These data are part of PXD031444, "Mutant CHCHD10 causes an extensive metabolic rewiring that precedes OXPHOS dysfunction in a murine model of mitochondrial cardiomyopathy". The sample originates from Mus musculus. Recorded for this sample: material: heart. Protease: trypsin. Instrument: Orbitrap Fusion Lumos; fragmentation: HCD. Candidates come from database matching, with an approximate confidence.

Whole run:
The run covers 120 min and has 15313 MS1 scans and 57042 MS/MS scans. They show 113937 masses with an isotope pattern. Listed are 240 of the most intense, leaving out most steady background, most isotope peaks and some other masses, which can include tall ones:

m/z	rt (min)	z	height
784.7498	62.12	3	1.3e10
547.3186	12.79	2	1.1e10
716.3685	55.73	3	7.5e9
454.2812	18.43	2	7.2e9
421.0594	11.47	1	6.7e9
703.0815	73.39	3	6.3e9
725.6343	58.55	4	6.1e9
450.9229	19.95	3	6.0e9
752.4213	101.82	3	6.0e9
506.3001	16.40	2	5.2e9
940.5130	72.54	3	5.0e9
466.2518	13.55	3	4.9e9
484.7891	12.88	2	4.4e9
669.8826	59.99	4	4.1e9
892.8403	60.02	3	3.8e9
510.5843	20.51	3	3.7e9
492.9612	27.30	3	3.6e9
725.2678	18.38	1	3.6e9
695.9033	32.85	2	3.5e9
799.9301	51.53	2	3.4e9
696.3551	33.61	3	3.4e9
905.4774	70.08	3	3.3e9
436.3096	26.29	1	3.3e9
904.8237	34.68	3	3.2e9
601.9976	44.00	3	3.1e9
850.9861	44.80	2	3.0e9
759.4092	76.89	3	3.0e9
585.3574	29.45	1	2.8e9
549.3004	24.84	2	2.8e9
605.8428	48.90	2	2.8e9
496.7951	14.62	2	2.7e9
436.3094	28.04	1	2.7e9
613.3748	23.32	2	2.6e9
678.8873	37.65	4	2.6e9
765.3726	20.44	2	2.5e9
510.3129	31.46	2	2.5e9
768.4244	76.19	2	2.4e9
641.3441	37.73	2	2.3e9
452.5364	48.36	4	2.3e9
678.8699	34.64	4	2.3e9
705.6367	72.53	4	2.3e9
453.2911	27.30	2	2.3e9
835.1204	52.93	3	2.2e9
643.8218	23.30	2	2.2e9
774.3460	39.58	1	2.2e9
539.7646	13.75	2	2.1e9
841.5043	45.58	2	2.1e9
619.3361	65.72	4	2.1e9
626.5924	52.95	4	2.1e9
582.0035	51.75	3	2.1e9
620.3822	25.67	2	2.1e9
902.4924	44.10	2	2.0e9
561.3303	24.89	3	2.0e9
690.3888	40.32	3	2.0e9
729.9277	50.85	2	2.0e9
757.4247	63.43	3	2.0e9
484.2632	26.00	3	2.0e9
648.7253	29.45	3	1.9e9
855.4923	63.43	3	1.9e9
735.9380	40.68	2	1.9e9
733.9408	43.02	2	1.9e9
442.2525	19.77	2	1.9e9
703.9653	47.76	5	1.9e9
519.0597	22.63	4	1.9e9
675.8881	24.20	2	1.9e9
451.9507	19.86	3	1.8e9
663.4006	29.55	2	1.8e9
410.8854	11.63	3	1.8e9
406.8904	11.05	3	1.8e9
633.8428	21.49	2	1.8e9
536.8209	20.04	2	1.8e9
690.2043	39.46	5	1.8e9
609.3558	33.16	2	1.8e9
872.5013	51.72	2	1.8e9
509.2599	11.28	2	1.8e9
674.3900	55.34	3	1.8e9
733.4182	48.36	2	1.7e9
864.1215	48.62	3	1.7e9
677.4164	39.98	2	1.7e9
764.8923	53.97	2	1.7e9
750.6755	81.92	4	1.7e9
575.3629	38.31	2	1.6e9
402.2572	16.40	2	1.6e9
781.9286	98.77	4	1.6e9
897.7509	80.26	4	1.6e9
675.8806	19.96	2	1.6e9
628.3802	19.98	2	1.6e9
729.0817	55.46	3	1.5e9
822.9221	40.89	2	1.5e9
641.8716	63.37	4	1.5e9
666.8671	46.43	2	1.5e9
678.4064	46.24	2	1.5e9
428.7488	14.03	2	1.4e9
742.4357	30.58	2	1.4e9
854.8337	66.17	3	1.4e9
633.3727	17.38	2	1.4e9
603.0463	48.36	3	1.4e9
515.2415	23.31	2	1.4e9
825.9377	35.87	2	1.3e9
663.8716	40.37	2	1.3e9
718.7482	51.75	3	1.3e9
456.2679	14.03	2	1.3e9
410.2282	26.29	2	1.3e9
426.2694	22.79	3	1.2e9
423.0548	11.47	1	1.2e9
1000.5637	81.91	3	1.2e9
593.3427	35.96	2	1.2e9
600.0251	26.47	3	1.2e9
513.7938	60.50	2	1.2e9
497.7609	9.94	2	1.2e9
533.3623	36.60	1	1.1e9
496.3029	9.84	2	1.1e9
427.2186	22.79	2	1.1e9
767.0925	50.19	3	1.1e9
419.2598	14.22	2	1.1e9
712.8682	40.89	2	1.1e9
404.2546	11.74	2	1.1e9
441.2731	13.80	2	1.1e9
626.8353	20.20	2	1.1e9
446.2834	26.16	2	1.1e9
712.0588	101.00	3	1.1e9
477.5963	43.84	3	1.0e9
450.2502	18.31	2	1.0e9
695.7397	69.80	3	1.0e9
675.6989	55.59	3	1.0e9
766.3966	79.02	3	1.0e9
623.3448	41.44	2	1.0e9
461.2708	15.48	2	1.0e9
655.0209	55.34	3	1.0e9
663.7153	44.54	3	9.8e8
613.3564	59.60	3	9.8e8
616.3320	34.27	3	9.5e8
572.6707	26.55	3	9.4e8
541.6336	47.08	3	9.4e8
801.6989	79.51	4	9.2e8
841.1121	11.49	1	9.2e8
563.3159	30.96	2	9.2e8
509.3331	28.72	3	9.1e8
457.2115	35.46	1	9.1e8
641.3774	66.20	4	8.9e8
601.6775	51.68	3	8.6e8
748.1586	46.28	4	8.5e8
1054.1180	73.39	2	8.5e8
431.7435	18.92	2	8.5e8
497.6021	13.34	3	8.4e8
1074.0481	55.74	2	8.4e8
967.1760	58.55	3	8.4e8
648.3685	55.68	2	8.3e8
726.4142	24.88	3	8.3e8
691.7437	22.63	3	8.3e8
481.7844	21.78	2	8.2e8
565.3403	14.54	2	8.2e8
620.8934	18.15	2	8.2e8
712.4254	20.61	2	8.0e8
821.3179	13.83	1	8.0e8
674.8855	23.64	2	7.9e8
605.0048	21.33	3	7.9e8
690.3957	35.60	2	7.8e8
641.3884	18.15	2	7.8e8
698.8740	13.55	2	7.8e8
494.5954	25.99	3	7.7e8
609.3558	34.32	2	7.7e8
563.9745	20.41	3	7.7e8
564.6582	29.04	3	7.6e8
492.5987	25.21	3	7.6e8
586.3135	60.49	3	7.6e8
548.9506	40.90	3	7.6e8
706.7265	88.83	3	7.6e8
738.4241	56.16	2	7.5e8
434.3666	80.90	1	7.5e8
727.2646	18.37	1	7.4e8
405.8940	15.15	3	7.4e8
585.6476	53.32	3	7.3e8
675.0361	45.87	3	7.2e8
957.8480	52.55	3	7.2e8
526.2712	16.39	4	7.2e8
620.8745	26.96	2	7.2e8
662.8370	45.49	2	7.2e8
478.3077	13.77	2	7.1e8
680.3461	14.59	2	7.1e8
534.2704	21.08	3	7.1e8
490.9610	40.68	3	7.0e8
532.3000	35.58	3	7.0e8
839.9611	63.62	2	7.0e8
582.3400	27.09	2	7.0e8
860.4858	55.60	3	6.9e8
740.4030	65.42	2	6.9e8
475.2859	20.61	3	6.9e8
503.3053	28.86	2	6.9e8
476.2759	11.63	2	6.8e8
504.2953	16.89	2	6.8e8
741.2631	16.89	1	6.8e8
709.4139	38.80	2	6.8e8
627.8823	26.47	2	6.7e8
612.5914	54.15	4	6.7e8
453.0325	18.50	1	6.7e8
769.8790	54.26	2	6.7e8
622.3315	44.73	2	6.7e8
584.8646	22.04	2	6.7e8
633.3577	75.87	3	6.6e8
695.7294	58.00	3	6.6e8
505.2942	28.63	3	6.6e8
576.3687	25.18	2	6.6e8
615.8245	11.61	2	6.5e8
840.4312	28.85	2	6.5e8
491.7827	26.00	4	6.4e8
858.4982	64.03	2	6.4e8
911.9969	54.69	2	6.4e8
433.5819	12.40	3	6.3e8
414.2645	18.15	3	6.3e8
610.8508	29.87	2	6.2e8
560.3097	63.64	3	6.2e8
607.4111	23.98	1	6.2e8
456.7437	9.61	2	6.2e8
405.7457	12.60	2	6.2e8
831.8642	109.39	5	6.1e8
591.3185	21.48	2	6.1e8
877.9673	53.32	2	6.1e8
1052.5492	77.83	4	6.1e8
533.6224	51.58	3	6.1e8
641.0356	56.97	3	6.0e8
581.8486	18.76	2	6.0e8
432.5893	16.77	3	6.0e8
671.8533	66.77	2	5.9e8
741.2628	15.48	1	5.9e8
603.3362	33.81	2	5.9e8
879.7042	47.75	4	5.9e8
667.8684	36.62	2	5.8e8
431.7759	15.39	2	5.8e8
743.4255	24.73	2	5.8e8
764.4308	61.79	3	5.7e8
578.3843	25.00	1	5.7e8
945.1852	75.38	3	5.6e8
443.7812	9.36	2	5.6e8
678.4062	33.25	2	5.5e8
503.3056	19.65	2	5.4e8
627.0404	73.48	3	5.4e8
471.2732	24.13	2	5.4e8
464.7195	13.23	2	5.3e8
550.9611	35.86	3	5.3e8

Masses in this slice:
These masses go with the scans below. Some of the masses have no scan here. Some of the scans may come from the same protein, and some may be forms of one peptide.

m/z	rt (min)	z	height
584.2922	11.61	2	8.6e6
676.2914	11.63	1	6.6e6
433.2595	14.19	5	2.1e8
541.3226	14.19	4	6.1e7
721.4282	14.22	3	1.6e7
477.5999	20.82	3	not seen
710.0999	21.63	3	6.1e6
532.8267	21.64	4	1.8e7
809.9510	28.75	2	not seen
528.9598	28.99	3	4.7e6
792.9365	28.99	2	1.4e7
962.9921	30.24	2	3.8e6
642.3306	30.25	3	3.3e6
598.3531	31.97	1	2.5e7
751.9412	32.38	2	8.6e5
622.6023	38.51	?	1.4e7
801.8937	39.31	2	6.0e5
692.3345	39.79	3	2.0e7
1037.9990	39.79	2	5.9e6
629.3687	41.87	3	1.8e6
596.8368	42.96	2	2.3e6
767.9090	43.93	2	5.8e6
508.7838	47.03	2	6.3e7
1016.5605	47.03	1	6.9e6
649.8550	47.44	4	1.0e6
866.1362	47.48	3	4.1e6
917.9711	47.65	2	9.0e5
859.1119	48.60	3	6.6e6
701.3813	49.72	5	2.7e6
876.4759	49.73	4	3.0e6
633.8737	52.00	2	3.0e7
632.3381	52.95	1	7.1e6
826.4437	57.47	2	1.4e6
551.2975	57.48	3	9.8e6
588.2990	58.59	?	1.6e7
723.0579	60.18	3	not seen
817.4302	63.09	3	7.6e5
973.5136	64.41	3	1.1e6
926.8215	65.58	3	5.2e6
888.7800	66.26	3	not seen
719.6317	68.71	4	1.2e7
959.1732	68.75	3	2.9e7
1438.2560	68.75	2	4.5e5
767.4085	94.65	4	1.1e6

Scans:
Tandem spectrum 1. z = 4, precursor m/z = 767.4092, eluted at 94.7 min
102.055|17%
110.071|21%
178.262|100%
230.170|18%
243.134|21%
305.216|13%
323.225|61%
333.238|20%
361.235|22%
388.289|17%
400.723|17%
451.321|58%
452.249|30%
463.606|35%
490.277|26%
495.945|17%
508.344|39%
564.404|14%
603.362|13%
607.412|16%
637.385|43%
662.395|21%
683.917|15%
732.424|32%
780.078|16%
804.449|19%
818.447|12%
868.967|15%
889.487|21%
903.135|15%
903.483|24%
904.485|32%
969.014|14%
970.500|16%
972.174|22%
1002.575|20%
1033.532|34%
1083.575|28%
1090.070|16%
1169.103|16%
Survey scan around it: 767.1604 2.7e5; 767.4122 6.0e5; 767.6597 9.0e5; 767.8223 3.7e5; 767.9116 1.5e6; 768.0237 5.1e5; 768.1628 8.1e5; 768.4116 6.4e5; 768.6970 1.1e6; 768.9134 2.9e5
Assigned peaks: none made
Proposed peptide: unknown

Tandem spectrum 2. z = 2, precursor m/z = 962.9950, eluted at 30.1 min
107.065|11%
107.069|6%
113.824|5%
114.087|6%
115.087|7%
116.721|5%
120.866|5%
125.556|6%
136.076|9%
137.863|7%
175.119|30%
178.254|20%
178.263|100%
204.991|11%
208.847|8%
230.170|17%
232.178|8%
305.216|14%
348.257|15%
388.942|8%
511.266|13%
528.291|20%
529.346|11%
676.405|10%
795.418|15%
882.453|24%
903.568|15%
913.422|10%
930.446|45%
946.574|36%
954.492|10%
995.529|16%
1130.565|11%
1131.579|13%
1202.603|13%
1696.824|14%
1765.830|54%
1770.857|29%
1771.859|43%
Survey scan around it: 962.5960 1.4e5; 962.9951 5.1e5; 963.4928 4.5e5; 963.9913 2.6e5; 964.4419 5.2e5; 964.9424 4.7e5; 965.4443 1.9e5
Assigned peaks: y1 (175.119), y4 (528.291), y8 (930.446), y10 (1130.565), b6 (795.418), b7 (882.453), b8 (995.529), y4-NH3 (511.266), y8-NH3 (913.422), tag ion (305.216)
Proposed peptide: [TMTpro]-GSSSTASLPMSSPQQR
P(correct): 90%

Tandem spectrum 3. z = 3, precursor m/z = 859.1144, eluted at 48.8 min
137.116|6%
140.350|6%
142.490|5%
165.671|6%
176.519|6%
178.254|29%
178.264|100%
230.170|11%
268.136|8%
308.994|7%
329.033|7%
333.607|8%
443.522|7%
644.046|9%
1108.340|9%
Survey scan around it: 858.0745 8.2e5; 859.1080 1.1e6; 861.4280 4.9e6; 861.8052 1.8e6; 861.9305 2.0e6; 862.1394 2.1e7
Assigned peaks: none made
Proposed peptide: no confident match

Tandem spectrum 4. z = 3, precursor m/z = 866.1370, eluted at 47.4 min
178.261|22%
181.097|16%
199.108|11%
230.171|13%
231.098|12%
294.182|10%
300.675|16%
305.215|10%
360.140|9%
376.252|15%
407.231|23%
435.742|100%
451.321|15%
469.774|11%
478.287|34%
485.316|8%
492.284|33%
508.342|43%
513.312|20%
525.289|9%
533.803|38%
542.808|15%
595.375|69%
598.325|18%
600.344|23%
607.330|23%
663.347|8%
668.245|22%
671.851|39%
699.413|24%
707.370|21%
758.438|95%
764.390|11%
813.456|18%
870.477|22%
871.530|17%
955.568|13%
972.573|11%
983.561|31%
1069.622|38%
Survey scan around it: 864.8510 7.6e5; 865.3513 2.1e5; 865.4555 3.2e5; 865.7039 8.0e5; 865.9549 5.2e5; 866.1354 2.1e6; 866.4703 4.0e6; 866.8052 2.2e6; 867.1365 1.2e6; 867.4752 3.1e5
Assigned peaks: y1 (451.321), y2 (508.342), y3 (595.375), y4 (758.438), y5 (871.530), y6 (972.573), y7 (1069.622), b1 (376.252), b2 (513.312), b3 (600.344), b3++ (300.675), b4 (699.413), b5 (813.456), b5++ (407.231), b6 (870.477), b6++ (435.742), b7 (983.561), b7++ (492.284), b8++ (542.808), b9++ (607.330), b10++ (671.851), b11++ (707.370), b12++ (764.390), b8-H2O++ (533.803), b9-H2O++ (598.325), a2 (485.316), a7 (955.568), internal-PT-H2O (181.097), internal-PT (199.108), internal-TE (231.098), internal-TEE (360.140), tag ion (305.215)
Proposed peptide: [TMTpro]-AHSVNGITEEANPTIYSGK[TMTpro]
P(correct): 99%

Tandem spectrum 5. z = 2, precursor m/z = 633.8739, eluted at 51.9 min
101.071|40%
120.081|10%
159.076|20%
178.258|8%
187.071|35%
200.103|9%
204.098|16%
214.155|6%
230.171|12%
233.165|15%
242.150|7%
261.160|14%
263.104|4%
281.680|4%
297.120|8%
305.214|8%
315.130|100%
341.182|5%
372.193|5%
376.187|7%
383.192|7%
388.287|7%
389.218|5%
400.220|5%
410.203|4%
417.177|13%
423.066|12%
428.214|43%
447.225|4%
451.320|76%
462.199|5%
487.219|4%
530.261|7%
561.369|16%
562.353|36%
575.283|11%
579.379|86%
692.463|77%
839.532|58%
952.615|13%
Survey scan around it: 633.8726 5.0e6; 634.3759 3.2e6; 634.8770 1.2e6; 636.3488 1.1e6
Assigned peaks: none made
Proposed peptide: no confident match

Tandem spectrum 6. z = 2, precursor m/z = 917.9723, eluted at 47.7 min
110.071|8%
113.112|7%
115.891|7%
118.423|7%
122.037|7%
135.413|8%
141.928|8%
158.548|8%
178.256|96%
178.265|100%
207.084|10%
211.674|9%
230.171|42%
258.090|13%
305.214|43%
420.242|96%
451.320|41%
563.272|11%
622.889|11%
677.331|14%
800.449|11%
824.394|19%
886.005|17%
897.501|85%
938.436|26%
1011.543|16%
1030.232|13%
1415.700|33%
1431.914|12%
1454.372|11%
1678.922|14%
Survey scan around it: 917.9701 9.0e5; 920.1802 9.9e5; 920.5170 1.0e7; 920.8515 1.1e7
Assigned peaks: y1 (451.320), y4 (800.449), y5 (897.501), y6 (1011.543), y9 (1415.700), b1 (420.242), b3 (677.331), b4 (824.394), b5 (938.436), internal-PC[Carbamidomethyl] (258.090), tag ion (305.214)
Proposed peptide: [TMTpro]-DPC[Carbamidomethyl]FNPGYEK[TMTpro]
P(correct): 99%

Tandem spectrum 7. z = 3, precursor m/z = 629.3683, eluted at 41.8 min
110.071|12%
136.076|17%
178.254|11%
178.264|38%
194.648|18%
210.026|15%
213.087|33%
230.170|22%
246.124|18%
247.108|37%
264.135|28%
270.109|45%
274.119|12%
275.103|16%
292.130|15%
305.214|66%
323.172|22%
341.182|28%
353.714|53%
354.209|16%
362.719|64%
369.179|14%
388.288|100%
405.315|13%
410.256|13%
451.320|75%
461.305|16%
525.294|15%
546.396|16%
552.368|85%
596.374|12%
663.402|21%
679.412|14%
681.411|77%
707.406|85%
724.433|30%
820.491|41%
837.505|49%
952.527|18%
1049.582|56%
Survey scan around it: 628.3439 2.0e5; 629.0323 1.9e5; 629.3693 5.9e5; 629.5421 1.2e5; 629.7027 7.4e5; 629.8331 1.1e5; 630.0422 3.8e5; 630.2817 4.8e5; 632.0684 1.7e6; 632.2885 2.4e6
Assigned peaks: y1 (451.320), y2 (552.368), y3 (681.411), y6 (952.527), b2 (292.130), b3 (724.433), b3++ (362.719), y3-H2O (663.402), b2-H2O (274.119), b2-NH3 (275.103), b3-NH3 (707.406), b3-H2O++ (353.714), b3-NH3++ (354.209), b4-NH3 (820.491), b4-H2O++ (410.256), a2 (264.135), internal-PD (213.087), internal-PDG (270.109), internal-PDGV (369.179), internal-K[TMTpro]L (546.396), internal-YK[TMTpro] (596.374), Y immonium (136.076), tag ion (305.214)
Proposed peptide: QYK[TMTpro]LPDGVETK[TMTpro]
P(correct): 99%

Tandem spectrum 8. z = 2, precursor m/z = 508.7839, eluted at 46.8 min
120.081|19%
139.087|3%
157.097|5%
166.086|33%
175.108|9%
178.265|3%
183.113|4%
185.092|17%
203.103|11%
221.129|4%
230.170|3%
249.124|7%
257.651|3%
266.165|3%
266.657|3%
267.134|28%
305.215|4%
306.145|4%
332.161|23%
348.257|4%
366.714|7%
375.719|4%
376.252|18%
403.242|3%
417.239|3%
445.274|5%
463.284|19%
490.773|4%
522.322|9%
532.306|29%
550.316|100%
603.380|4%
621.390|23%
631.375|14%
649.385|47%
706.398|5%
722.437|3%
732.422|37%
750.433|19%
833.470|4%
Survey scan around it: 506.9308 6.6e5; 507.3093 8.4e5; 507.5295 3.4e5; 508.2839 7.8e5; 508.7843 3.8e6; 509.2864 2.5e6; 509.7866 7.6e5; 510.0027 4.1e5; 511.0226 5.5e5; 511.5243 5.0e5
Assigned peaks: y1 (166.086), y2 (267.134), b1 (376.252), b2 (463.284), b3 (550.316), b4 (649.385), b5 (750.433), y2-H2O (249.124), b2-H2O (445.274), b3-H2O (532.306), b4-H2O (631.375), b5-H2O (732.422), b6-H2O (833.470), a1 (348.257), a3 (522.322), a4 (621.390), a5 (722.437), internal-TT-CO (175.108), internal-TT-H2O (185.092), internal-TT (203.103), F immonium (120.081), tag ion (305.215)
Proposed peptide: [TMTpro]-ASSVTTF
P(correct): 99%

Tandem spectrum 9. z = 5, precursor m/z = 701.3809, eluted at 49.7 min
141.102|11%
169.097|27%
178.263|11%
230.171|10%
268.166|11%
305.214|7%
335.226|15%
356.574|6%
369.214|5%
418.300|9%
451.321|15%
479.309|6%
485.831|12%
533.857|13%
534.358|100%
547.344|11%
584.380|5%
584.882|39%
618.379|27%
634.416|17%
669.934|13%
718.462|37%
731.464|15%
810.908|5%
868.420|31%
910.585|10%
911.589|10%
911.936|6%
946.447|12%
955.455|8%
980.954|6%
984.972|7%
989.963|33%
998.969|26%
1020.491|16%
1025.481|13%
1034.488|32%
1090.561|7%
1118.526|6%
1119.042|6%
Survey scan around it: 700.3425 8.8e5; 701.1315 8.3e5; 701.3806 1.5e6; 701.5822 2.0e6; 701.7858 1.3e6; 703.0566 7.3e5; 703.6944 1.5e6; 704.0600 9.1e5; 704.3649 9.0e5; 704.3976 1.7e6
Assigned peaks: y1 (451.321), y3++ (485.831), y4++ (534.358), y4+++ (356.574), y5++ (584.882), y6++ (634.416), y7++ (669.934), y8++ (718.462), y8+++ (479.309), b1 (418.300), b2 (547.344), b3 (618.379), b4 (731.464), b7 (1090.561), b12++ (810.908), b13++ (868.420), b14++ (911.936), b15++ (955.455), b16++ (998.969), b17++ (1034.488), b19++ (1118.526), b15-H2O++ (946.447), b16-H2O++ (989.963), b17-H2O++ (1025.481), internal-AP-CO (141.102), internal-AP (169.097), internal-PAV (268.166), internal-PAVT (369.214), tag ion (305.214)
Proposed peptide: [TMTpro]-LEAIEDDSGRETDSSSAPAVTPSK[TMTpro]K[TMTpro]
P(correct): 99%

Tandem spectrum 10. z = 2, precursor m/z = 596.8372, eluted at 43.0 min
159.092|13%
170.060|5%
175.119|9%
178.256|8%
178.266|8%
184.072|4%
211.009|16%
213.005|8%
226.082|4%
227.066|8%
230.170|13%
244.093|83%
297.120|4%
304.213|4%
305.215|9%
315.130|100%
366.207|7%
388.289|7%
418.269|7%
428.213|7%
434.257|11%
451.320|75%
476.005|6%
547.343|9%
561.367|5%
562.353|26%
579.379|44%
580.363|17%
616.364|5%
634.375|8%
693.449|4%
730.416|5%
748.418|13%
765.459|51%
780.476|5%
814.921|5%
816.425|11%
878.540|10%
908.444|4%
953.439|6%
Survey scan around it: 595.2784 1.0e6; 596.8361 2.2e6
Assigned peaks: y1 (451.320), y2 (579.379), y3 (765.459), y4 (878.540), b2 (244.093), b3 (315.130), b4 (428.213), y2-H2O (561.367), y2-NH3 (562.353), b2-H2O (226.082), b2-NH3 (227.066), b3-H2O (297.120), W immonium (159.092), tag ion (305.215)
Proposed peptide: DQALWQK[TMTpro]
P(correct): 99%

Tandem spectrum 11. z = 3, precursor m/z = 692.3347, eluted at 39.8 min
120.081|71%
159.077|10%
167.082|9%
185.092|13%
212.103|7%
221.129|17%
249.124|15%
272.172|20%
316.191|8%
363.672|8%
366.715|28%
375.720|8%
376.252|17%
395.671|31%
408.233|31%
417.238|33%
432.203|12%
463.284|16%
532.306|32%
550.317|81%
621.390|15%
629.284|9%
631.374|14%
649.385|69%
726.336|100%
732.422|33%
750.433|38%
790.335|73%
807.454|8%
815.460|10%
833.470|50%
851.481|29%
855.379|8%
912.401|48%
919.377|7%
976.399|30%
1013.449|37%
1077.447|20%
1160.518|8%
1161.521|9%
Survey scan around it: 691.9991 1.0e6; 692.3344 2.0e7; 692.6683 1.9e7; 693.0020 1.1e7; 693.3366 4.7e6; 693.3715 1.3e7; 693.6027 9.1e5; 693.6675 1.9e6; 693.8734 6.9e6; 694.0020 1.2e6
Relative to scan 8, this peptide measures about 1058.43 Da heavier. The peaks in common include that scan's b1, b2, b3, b4 and b5.
Assigned peaks: y2 (272.172), y3 (432.203), y6 (790.335), y6++ (395.671), y7 (919.377), y8 (976.399), y9 (1077.447), b1 (376.252), b2 (463.284), b3 (550.317), b4 (649.385), b5 (750.433), b6 (851.481), y5-CH4SO (629.284), y6-CH4SO (726.336), y6-CH4SO++ (363.672), y7-CH4SO (855.379), y8-CH4SO (912.401), y9-CH4SO (1013.449), y10-CH4SO (1160.518), b3-H2O (532.306), b4-H2O (631.374), b5-H2O (732.422), b6-H2O (833.470), a4 (621.390), internal-TG (159.077), internal-PN (212.103), internal-TF-CO (221.129), internal-TF (249.124), F immonium (120.081), y10-CH4SO M+1 (1161.521)
Proposed peptide: [TMTpro]-ASSVTTFTGEPNM[Oxidation]C[Carbamidomethyl]PR
P(correct): 99%

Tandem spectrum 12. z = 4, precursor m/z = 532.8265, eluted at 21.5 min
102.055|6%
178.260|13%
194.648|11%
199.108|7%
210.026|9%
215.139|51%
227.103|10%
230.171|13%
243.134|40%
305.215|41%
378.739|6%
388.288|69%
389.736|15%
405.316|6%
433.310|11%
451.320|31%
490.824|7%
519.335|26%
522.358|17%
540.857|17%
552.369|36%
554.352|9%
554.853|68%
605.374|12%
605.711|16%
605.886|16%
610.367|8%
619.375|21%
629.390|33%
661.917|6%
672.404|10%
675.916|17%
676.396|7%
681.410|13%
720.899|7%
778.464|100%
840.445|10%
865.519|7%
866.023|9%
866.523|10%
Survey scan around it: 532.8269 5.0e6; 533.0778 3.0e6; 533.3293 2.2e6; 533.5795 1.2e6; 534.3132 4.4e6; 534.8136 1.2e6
Assigned peaks: y1 (451.320), y2 (552.369), y3 (681.410), y4 (778.464), y4++ (389.736), y5++ (605.886), y8+++ (605.711), y9+++ (629.390), y10+++ (672.404), b2 (243.134), b7++ (675.916), y1-H2O (433.310), a2 (215.139), internal-PE-CO (199.108), internal-PE (227.103), internal-AGDK[TMTpro] (676.396), E immonium (102.055), tag ion (305.215)
Proposed peptide: LEAGDK[TMTpro]K[TMTpro]PETK[TMTpro]
P(correct): 99%

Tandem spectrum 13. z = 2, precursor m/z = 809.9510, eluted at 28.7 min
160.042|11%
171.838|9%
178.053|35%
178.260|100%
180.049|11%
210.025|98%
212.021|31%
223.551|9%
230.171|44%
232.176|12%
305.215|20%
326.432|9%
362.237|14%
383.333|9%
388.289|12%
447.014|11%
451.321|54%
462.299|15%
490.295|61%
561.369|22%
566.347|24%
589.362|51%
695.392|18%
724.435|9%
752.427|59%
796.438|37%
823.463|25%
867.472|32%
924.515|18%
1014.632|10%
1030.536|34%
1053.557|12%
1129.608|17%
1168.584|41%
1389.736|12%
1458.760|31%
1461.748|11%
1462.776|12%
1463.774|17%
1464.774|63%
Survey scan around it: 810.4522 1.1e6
Assigned peaks: y1 (451.321), y2 (566.347), y3 (695.392), y4 (796.438), y5 (867.472), y6 (1030.536), y7 (1129.608), b1 (362.237), b2 (490.295), b3 (589.362), b4 (752.427), b5 (823.463), b6 (924.515), b7 (1053.557), b8 (1168.584), a2 (462.299), a3 (561.369), a4 (724.435), tag ion (305.215)
Proposed peptide: [TMTpro]-GQVYATEDK[TMTpro]
P(correct): 99%

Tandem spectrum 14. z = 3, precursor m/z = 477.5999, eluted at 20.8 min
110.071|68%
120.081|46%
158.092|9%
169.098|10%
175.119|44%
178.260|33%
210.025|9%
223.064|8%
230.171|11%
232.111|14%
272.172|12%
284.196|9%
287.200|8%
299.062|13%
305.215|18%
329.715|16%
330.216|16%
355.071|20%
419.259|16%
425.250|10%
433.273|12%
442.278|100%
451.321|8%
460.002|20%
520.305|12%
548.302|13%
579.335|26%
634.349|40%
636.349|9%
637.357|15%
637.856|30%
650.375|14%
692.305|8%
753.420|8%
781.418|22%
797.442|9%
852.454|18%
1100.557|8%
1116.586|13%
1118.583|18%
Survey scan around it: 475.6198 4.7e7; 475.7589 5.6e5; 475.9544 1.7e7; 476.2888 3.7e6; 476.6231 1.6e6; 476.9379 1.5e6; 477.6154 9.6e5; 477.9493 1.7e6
Assigned peaks: y1 (175.119), y4 (442.278), y5 (579.335), y6 (650.375), y7 (797.442), b1 (419.259), b2 (520.305), b3 (634.349), b4 (781.418), b5 (852.454), y1-NH3 (158.092), y4-NH3 (425.250), a4 (753.420), internal-PA (169.098), H immonium (110.071), F immonium (120.081), tag ion (305.215)
Proposed peptide: [TMTpro]-NTNFAHPAVR
P(correct): 99%

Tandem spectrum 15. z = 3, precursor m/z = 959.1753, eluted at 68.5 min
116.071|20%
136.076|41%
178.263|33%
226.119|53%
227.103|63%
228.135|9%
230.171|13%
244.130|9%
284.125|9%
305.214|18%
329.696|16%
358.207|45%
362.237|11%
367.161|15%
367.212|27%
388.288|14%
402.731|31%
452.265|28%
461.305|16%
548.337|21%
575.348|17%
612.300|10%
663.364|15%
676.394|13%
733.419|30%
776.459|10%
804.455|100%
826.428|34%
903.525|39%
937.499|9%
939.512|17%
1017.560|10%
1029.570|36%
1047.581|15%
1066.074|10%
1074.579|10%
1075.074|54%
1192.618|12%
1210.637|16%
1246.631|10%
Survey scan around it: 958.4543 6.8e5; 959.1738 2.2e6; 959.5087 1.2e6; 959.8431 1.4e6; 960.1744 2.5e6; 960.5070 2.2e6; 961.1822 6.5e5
Assigned peaks: y1 (116.071), y2 (244.130), b1 (362.237), b2 (461.305), b3 (575.348), b4 (676.394), b5 (733.419), b6 (804.455), b7 (903.525), b9 (1047.581), b10 (1210.637), b14++ (1017.560), b15++ (1075.074), y2-H2O (226.119), y2-NH3 (227.103), y6-H2O (612.300), b9-H2O (1029.570), b10-H2O (1192.618), b15-H2O++ (1066.074), a6 (776.459), internal-VQ (228.135), internal-PEG (284.125), internal-DK[TMTpro] (548.337), internal-DK[TMTpro]D (663.364), internal-YDK[TMTpro]D (826.428), Y immonium (136.076), tag ion (305.214)
Proposed peptide: [TMTpro]-GVNTGAVGSYIYDK[TMTpro]DPEGTVQP
P(correct): 99%

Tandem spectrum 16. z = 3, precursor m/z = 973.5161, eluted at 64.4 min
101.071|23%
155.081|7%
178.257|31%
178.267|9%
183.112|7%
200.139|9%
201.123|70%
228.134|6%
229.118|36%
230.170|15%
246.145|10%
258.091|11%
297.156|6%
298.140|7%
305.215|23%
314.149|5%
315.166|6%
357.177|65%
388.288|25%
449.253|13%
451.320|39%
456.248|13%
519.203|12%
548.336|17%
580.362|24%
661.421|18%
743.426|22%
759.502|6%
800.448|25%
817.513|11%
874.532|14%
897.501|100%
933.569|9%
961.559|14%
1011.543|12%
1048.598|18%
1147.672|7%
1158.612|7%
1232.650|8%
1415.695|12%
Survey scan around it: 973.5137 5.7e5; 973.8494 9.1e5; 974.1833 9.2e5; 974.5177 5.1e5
Relative to scan 6, this peptide measures about 1083.60 Da heavier. Shared peaks include scan 6's y1, y4, y5, y6 and y9.
Assigned peaks: y1 (451.320), y2 (580.362), y3 (743.426), y4 (800.448), y5 (897.501), y5++ (449.253), y6 (1011.543), y7 (1158.612), y9 (1415.695), b2 (229.118), b3 (357.177), b4 (456.248), a2 (201.123), internal-PG (155.081), internal-QV-CO (200.139), internal-QV (228.134), internal-PC[Carbamidomethyl] (258.091), internal-QVS-H2O (297.156), internal-QVS (315.166), internal-PC[Carbamidomethyl]FN (519.203), internal-K[TMTpro]D (548.336), internal-LK[TMTpro]D (661.421), Q immonium (101.071), tag ion (305.215)
Proposed peptide: DIQVSSGGVLK[TMTpro]DPC[Carbamidomethyl]FNPGYEK[TMTpro]
P(correct): 99%

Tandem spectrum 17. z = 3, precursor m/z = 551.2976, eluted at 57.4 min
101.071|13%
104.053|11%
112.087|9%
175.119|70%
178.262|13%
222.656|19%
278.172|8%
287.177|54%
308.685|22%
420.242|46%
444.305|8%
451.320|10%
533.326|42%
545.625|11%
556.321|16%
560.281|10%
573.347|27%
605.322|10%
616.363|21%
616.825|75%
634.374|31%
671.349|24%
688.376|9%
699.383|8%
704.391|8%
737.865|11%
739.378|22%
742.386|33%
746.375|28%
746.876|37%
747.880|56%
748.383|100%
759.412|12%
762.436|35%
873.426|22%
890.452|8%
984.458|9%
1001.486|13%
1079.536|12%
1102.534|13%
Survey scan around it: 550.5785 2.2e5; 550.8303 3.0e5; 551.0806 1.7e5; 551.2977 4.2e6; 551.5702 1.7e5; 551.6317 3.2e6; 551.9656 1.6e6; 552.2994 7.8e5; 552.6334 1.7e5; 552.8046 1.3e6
Assigned peaks: y1 (175.119), y3 (444.305), y3++ (222.656), y4 (573.347), y4++ (287.177), y5 (688.376), y6 (759.412), y7 (890.452), y9++ (560.281), y10++ (616.825), b1 (420.242), b2 (533.326), b3 (634.374), b4 (762.436), b7 (1079.536), y4-NH3 (556.321), y4-H2O++ (278.172), y5-NH3 (671.349), y6-NH3 (742.386), y7-NH3 (873.426), y8-NH3 (1001.486), y9-NH3 (1102.534), b3-H2O (616.363), prec-NH3+++ (545.625), Q immonium (101.071), M immonium (104.053), R-NH3 immonium (112.087)
Proposed peptide: [TMTpro]-DLTQMADELRR
P(correct): 99%

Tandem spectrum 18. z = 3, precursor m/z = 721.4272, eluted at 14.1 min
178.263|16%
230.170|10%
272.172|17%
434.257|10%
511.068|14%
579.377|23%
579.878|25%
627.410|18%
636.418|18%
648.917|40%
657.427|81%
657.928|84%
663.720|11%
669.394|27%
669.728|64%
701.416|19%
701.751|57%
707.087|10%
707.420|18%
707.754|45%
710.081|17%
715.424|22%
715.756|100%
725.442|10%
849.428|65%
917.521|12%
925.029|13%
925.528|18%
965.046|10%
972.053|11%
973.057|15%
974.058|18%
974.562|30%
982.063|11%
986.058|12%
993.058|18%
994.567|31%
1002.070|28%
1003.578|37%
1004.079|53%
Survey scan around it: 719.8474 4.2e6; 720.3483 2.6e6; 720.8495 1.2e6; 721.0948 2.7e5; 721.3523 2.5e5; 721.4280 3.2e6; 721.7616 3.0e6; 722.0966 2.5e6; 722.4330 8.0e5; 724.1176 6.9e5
Assigned peaks: y2 (272.172), y6 (725.442), y8++ (657.427), b1 (434.257), b6 (849.428), y8-NH3++ (648.917), b13-NH3++ (986.058), prec-H2O+++ (715.424), prec-NH3+++ (715.756), y8++ M+1 (657.928)
Proposed peptide: [TMTpro]-ESAAADK[TMTpro]RPTVRPR
P(correct): 90%

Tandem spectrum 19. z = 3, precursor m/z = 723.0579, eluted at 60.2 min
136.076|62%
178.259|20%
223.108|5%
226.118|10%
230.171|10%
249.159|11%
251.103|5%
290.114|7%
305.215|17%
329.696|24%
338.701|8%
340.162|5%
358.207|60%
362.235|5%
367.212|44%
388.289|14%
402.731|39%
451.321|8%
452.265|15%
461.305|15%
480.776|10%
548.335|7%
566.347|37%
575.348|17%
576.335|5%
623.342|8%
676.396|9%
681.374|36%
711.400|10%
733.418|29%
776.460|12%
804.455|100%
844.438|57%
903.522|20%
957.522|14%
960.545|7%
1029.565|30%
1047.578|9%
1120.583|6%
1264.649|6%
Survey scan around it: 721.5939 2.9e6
Compared with scan 15, the neutral mass is about 708.35 Da lighter. Recurring here: scan 15's b1, b2, b3, b4, b5, b6, b7 and b9.
Assigned peaks: y2 (566.347), y3 (681.374), y4 (844.438), y5 (957.522), y6 (1120.583), y8 (1264.649), b1 (362.235), b2 (461.305), b3 (575.348), b4 (676.396), b5 (733.418), b6 (804.455), b7 (903.522), b8 (960.545), b9 (1047.578), y2-H2O (548.335), b9-H2O (1029.565), a6 (776.460), internal-SY-CO (223.108), internal-SY (251.103), internal-YDK[TMTpro] (711.400), Y immonium (136.076), tag ion (305.215)
Proposed peptide: [TMTpro]-GVNTGAVGSYIYDK[TMTpro]D
P(correct): 99%

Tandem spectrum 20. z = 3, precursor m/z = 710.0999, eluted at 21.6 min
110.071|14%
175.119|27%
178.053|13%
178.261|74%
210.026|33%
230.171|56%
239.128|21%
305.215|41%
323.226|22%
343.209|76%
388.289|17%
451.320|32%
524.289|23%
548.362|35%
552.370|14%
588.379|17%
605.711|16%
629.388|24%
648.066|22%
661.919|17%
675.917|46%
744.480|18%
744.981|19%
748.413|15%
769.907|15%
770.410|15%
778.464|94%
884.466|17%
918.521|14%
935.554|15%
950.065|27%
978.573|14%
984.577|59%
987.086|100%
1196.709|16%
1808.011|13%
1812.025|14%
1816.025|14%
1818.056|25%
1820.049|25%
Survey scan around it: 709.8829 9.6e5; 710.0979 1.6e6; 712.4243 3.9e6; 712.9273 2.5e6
Same neutral mass as scan 12, in a different charge state and at about the same time. The peaks in common include scan 12's b7++, y1, y2, y4, y8+++ and y9+++.
Assigned peaks: y1 (451.320), y2 (552.370), y4 (778.464), y8+++ (605.711), y9+++ (629.388), b6 (918.521), b7++ (675.917), tag ion (305.215)
Proposed peptide: LEAGDK[TMTpro]K[TMTpro]PETK[TMTpro]
P(correct): 70%

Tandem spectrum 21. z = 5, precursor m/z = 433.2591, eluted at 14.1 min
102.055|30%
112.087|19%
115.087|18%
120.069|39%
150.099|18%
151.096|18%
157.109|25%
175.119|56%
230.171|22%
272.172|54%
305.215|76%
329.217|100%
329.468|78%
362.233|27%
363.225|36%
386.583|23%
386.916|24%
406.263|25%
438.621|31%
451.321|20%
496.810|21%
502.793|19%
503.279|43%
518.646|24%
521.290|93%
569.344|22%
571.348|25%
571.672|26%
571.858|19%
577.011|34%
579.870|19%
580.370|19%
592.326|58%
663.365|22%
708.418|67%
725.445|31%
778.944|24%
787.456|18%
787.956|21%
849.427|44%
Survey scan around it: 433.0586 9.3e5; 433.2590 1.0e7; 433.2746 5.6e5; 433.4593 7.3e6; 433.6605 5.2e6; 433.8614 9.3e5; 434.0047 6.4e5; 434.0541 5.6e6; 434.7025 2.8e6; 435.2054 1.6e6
Same neutral mass as scan 18, at another charge and at about the same time. The peaks in common include scan 18's b6, y2 and y6.
Assigned peaks: y1 (175.119), y2 (272.172), y6 (725.445), y6++ (363.225), y8+++ (438.621), y13+++ (577.011), b2 (521.290), b3 (592.326), b4 (663.365), b6 (849.427), y1-H2O (157.109), y6-NH3 (708.418), b2-H2O (503.279), a1 (406.263), E immonium (102.055), R-NH3 immonium (112.087), tag ion (305.215)
Proposed peptide: [TMTpro]-ESAAADK[TMTpro]RPTVRPR
P(correct): 99%

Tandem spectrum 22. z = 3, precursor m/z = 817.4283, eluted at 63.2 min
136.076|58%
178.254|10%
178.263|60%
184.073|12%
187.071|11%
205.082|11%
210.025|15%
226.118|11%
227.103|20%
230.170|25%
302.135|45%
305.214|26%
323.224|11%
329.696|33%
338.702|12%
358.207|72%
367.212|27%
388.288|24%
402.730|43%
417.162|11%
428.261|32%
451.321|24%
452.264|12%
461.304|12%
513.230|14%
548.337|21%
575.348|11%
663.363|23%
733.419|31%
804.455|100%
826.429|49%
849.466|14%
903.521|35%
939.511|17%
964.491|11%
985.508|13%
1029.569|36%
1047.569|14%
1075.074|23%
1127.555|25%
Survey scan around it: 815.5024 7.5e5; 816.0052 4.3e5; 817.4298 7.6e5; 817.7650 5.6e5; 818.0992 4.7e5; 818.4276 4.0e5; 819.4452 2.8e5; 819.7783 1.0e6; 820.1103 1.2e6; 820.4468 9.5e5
Relative to scan 19, this peptide measures about 283.11 Da heavier. The peaks in common include scan 19's b2, b3, b5, b6, b7 and b9. Shifted by that mass: scan 19's y2 to 849.466 (y5 here), y3 to 964.491 (y6 here), y4 to 1127.555 (y7 here).
Assigned peaks: y2 (205.082), y3 (302.135), y4 (417.162), y5 (849.466), y6 (964.491), y7 (1127.555), b2 (461.304), b3 (575.348), b5 (733.419), b6 (804.455), b7 (903.521), b9 (1047.569), b15++ (1075.074), y2-H2O (187.071), b9-H2O (1029.569), internal-PE (227.103), internal-DK[TMTpro] (548.337), internal-DK[TMTpro]D (663.363), internal-YDK[TMTpro]D (826.429), Y immonium (136.076), tag ion (305.214)
Proposed peptide: [TMTpro]-GVNTGAVGSYIYDK[TMTpro]DPEG
P(correct): 99%

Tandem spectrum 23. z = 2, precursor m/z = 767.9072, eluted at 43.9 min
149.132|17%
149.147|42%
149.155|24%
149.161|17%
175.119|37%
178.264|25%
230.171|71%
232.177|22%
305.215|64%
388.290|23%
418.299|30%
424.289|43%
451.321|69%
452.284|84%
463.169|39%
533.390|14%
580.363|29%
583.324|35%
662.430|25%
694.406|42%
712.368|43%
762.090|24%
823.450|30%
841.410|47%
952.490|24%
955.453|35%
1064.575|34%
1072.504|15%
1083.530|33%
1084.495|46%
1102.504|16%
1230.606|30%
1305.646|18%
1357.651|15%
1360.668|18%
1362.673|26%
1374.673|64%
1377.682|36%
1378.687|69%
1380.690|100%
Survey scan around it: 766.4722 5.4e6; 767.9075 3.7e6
Assigned peaks: y1 (451.321), y2 (580.363), y3 (694.406), y4 (823.450), y5 (952.490), y6 (1083.530), b1 (452.284), b2 (583.324), b3 (712.368), b4 (841.410), b5 (955.453), b6 (1084.495), a1 (424.289), tag ion (305.215)
Proposed peptide: [TMTpro]-FMEENEK[TMTpro]
P(correct): 99%

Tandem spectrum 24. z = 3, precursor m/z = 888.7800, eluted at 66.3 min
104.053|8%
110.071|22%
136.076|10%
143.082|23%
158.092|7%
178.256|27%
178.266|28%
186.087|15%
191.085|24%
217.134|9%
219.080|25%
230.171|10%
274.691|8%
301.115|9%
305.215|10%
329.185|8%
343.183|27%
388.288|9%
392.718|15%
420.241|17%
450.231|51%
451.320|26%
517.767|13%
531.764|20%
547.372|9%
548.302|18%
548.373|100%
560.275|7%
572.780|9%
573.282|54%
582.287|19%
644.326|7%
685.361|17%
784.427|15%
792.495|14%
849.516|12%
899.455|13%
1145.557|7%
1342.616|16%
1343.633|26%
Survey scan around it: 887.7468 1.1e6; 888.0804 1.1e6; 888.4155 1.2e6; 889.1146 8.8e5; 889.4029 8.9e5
Assigned peaks: y1 (451.320), y2 (548.373), y2++ (274.691), y4 (792.495), y5 (849.516), b1 (420.241), b2 (548.302), b3 (685.361), b3++ (343.183), b4 (784.427), b4++ (392.718), b5 (899.455), b5++ (450.231), b6++ (531.764), b7++ (582.287), b7-H2O (1145.557), b7-H2O++ (573.282), H immonium (110.071), Y immonium (136.076), tag ion (305.215)
Proposed peptide: [TMTpro]-DQHVDYTWYESSGPFPK[TMTpro]
P(correct): 99%

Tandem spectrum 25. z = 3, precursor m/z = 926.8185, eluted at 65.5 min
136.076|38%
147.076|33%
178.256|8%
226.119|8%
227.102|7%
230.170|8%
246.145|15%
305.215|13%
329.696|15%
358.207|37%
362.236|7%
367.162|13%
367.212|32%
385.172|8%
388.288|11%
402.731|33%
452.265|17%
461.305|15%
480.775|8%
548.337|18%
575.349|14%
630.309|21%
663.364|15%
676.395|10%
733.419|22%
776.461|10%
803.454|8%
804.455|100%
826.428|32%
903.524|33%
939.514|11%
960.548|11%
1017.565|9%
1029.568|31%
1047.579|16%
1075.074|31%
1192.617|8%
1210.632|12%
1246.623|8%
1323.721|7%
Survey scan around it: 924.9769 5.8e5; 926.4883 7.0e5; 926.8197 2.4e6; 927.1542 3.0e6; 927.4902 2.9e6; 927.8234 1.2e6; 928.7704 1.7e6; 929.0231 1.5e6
Compared with scan 15, the neutral mass is about 97.07 Da lighter. Recurring here: that scan's b4, b5, b6, b7, b9, b10, b14++ and b15++.
Assigned peaks: y1 (147.076), y2 (246.145), y6 (630.309), b1 (362.236), b2 (461.305), b3 (575.349), b4 (676.395), b5 (733.419), b6 (804.455), b7 (903.524), b8 (960.548), b9 (1047.579), b10 (1210.632), b11 (1323.721), b14++ (1017.565), b15++ (1075.074), b9-H2O (1029.568), a6 (776.461), internal-PE (227.102), internal-PEGT (385.172), internal-DK[TMTpro] (548.337), internal-DK[TMTpro]D (663.364), internal-YDK[TMTpro]D (826.428), Y immonium (136.076), tag ion (305.215)
Proposed peptide: [TMTpro]-GVNTGAVGSYIYDK[TMTpro]DPEGTVQ
P(correct): 99%

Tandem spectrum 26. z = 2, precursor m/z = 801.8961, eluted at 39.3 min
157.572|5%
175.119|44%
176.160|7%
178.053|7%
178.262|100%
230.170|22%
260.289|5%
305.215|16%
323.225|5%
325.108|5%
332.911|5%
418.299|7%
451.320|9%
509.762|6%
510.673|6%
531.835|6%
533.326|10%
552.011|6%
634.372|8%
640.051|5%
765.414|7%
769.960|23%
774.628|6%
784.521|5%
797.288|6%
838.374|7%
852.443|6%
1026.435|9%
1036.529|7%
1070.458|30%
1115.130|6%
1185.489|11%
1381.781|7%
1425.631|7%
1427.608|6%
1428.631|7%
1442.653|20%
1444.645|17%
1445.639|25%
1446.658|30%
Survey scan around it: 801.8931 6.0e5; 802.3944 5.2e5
Assigned peaks: y1 (175.119), y7 (838.374), y9 (1070.458), y10 (1185.489), b1 (418.299), b2 (533.326), b3 (634.372), b4 (765.414), b5 (852.443), b7-H2O (1036.529), tag ion (305.215)
Proposed peptide: [TMTpro]-LDTMSTTC[Carbamidomethyl]VDR
P(correct): 99%

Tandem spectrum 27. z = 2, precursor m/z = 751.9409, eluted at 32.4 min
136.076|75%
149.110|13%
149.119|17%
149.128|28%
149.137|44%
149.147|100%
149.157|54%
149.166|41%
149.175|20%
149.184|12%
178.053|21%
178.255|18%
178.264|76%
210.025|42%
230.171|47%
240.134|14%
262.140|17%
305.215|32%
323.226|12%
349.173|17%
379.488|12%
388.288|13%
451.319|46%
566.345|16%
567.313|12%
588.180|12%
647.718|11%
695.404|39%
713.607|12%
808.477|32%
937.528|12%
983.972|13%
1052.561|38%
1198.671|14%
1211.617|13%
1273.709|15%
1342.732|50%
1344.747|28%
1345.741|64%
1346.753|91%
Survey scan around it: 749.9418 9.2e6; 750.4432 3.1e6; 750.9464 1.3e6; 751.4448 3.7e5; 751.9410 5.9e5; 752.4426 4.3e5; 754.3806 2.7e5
Assigned peaks: y1 (451.319), y2 (566.345), b3 (695.404), b5 (937.528), b6 (1052.561), tag ion (305.215)
Proposed peptide: FK[TMTpro]DLEDK[TMTpro]
P(correct): 55%

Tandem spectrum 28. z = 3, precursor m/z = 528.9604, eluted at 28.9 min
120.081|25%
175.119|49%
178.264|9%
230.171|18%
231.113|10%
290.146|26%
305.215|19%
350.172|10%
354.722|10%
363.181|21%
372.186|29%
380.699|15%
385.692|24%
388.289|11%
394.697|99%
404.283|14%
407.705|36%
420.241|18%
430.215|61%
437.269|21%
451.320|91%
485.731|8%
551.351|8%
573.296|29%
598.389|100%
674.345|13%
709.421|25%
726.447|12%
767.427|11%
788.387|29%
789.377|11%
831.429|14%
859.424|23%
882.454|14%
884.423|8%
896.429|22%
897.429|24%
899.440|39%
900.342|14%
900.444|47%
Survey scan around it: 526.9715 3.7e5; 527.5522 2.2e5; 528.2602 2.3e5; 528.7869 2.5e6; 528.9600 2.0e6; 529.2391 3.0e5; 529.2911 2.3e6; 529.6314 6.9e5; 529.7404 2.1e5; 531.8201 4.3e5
Assigned peaks: y1 (451.320), y2 (598.389), y3 (726.447), b1 (420.241), b2 (573.296), b3 (674.345), b4 (788.387), b4++ (394.697), b5 (859.424), b5++ (430.215), y3-NH3 (709.421), b4-H2O++ (385.692), b6-NH3++ (485.731), a5 (831.429), F immonium (120.081), tag ion (305.215)
Proposed peptide: [TMTpro]-DH[Oxidation]TNAQFK[TMTpro]
P(correct): 90%

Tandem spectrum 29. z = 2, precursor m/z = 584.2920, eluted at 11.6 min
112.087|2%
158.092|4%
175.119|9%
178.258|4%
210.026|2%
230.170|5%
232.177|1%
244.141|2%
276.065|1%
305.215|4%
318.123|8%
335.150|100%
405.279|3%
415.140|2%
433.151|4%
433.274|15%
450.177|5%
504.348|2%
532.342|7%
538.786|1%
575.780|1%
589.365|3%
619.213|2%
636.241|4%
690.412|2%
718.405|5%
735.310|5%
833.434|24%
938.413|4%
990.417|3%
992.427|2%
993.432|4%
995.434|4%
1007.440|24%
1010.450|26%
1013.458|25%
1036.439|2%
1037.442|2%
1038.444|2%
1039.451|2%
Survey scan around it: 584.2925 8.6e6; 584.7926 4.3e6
Assigned peaks: y1 (175.119), y2 (335.150), y3 (450.177), y5 (636.241), y6 (735.310), b1 (433.274), b2 (532.342), b3 (589.365), b4 (718.405), b5 (833.434), y1-NH3 (158.092), y2-NH3 (318.123), y3-NH3 (433.151), y5-NH3 (619.213), a1 (405.279), a2 (504.348), a4 (690.412), prec-NH3++ (575.780), internal-DC[Carbamidomethyl] (276.065), R-NH3 immonium (112.087), tag ion (305.215)
Proposed peptide: [TMTpro]-QVGEDC[Carbamidomethyl]R
P(correct): 99%

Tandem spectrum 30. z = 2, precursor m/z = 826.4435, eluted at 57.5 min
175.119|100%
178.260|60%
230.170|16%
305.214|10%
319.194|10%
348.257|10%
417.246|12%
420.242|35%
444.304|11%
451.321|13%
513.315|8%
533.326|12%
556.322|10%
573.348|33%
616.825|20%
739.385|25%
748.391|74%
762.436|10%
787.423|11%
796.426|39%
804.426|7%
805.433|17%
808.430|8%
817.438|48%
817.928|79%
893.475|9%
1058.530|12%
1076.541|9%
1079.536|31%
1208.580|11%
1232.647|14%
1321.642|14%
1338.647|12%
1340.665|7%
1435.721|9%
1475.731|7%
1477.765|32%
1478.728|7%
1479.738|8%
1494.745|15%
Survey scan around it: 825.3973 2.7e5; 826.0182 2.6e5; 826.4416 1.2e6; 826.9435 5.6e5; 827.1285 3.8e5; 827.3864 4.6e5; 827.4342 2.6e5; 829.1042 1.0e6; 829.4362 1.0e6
The same neutral mass as scan 17, in a different charge state and at about the same time. Shared peaks include scan 17's b1, b2, b4, b7, y1, y3, y4 and y10++.
Assigned peaks: y1 (175.119), y3 (444.304), y4 (573.348), y10 (1232.647), y10++ (616.825), b1 (420.242), b2 (533.326), b4 (762.436), b5 (893.475), b7 (1079.536), b8 (1208.580), b10 (1477.765), b10++ (739.385), y4-NH3 (556.322), prec-H2O++ (817.438), prec-NH3++ (817.928), tag ion (305.214)
Proposed peptide: [TMTpro]-DLTQMADELRR
P(correct): 99%

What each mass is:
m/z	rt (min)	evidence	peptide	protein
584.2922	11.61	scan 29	[TMTpro]-QVGEDC[Carbamidomethyl]R	Septin6
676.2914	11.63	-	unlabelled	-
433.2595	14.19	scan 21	[TMTpro]-ESAAADK[TMTpro]RPTVRPR	Ndufs3
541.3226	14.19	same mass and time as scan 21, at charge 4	[TMTpro]-ESAAADK[TMTpro]RPTVRPR	Ndufs3
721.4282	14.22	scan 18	[TMTpro]-ESAAADK[TMTpro]RPTVRPR	Ndufs3
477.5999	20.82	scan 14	[TMTpro]-NTNFAHPAVR	Dap3
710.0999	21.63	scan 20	LEAGDK[TMTpro]K[TMTpro]PETK[TMTpro] (uncertain)	Ndufs3, if the peptide is right
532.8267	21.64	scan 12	LEAGDK[TMTpro]K[TMTpro]PETK[TMTpro]	Ndufs3
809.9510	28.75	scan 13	[TMTpro]-GQVYATEDK[TMTpro]	Popdc1
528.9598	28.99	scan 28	[TMTpro]-DH[Oxidation]TNAQFK[TMTpro]	Ndufs3
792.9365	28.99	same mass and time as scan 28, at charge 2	[TMTpro]-DH[Oxidation]TNAQFK[TMTpro]	Ndufs3
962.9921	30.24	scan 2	[TMTpro]-GSSSTASLPMSSPQQR	Popdc1
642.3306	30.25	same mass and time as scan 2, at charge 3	[TMTpro]-GSSSTASLPMSSPQQR	Popdc1
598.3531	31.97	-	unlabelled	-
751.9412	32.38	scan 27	FK[TMTpro]DLEDK[TMTpro] (uncertain)	Usp14, if the peptide is right
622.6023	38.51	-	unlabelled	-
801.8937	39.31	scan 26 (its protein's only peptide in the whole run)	[TMTpro]-LDTMSTTC[Carbamidomethyl]VDR	Ncbp1 (rests on one peptide)
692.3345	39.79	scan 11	[TMTpro]-ASSVTTFTGEPNM[Oxidation]C[Carbamidomethyl]PR	Crip2
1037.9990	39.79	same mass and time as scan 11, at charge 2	[TMTpro]-ASSVTTFTGEPNM[Oxidation]C[Carbamidomethyl]PR	Crip2
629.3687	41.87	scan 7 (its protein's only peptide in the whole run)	QYK[TMTpro]LPDGVETK[TMTpro]	Hspb3 (rests on one peptide)
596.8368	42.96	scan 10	DQALWQK[TMTpro]	Entpd1
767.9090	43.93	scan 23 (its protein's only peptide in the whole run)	[TMTpro]-FMEENEK[TMTpro]	Bcap29 (rests on one peptide)
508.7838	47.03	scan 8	[TMTpro]-ASSVTTF	Crip2
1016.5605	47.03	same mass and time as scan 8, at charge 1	[TMTpro]-ASSVTTF	Crip2
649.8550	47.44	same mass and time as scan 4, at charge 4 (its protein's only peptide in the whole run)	[TMTpro]-AHSVNGITEEANPTIYSGK[TMTpro]	Csde1 (rests on one peptide)
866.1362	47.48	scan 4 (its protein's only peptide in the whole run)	[TMTpro]-AHSVNGITEEANPTIYSGK[TMTpro]	Csde1 (rests on one peptide)
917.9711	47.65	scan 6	[TMTpro]-DPC[Carbamidomethyl]FNPGYEK[TMTpro]	Entpd1
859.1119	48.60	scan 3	unlabelled	-
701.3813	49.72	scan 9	[TMTpro]-LEAIEDDSGRETDSSSAPAVTPSK[TMTpro]K[TMTpro]	Usp14
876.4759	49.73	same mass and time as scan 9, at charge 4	[TMTpro]-LEAIEDDSGRETDSSSAPAVTPSK[TMTpro]K[TMTpro]	Usp14
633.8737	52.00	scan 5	unlabelled	-
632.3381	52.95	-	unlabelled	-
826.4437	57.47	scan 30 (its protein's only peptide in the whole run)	[TMTpro]-DLTQMADELRR	Naa10 (rests on one peptide)
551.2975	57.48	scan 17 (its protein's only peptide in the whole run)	[TMTpro]-DLTQMADELRR	Naa10 (rests on one peptide)
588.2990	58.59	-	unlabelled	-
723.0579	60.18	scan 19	[TMTpro]-GVNTGAVGSYIYDK[TMTpro]D	Crip2
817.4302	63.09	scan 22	[TMTpro]-GVNTGAVGSYIYDK[TMTpro]DPEG	Crip2
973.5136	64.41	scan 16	DIQVSSGGVLK[TMTpro]DPC[Carbamidomethyl]FNPGYEK[TMTpro]	Entpd1
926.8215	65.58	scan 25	[TMTpro]-GVNTGAVGSYIYDK[TMTpro]DPEGTVQ	Crip2
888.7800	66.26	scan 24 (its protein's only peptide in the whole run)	[TMTpro]-DQHVDYTWYESSGPFPK[TMTpro]	Cd48 (rests on one peptide)
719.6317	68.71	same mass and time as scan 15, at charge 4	[TMTpro]-GVNTGAVGSYIYDK[TMTpro]DPEGTVQP	Crip2
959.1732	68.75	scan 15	[TMTpro]-GVNTGAVGSYIYDK[TMTpro]DPEGTVQP	Crip2
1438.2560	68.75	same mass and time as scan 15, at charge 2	[TMTpro]-GVNTGAVGSYIYDK[TMTpro]DPEGTVQP	Crip2
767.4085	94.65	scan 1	unlabelled	-

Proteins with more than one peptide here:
- Scans 2 and 13: 2 peptides of Popeye domain-containing protein 1 (Popdc1, Q9ES83). These scans cover residues 158-166 and 312-327 of its 358 residues.
- Scans 6, 10 and 16: 3 peptides of Ectonucleoside triphosphate diphosphohydrolase 1 (Entpd1, P55772). These scans cover residues 258-264 and 268-288 of its 510 residues.
- Scans 8, 11, 15, 19, 22 and 25: 6 peptides of Cysteine-rich protein 2 (Crip2, Q9DCT8). These scans cover residues 113-128 and 187-208 of its 208 residues.
- Scans 12, 18, 21 and 28: 3 peptides of NADH dehydrogenase [ubiquinone] iron-sulfur protein 3, mitochondrial (Ndufs3, Q9DCT2). These scans cover residues 36-49, 101-108 and 253-263 of its 263 residues. Scan 20 may belong here too.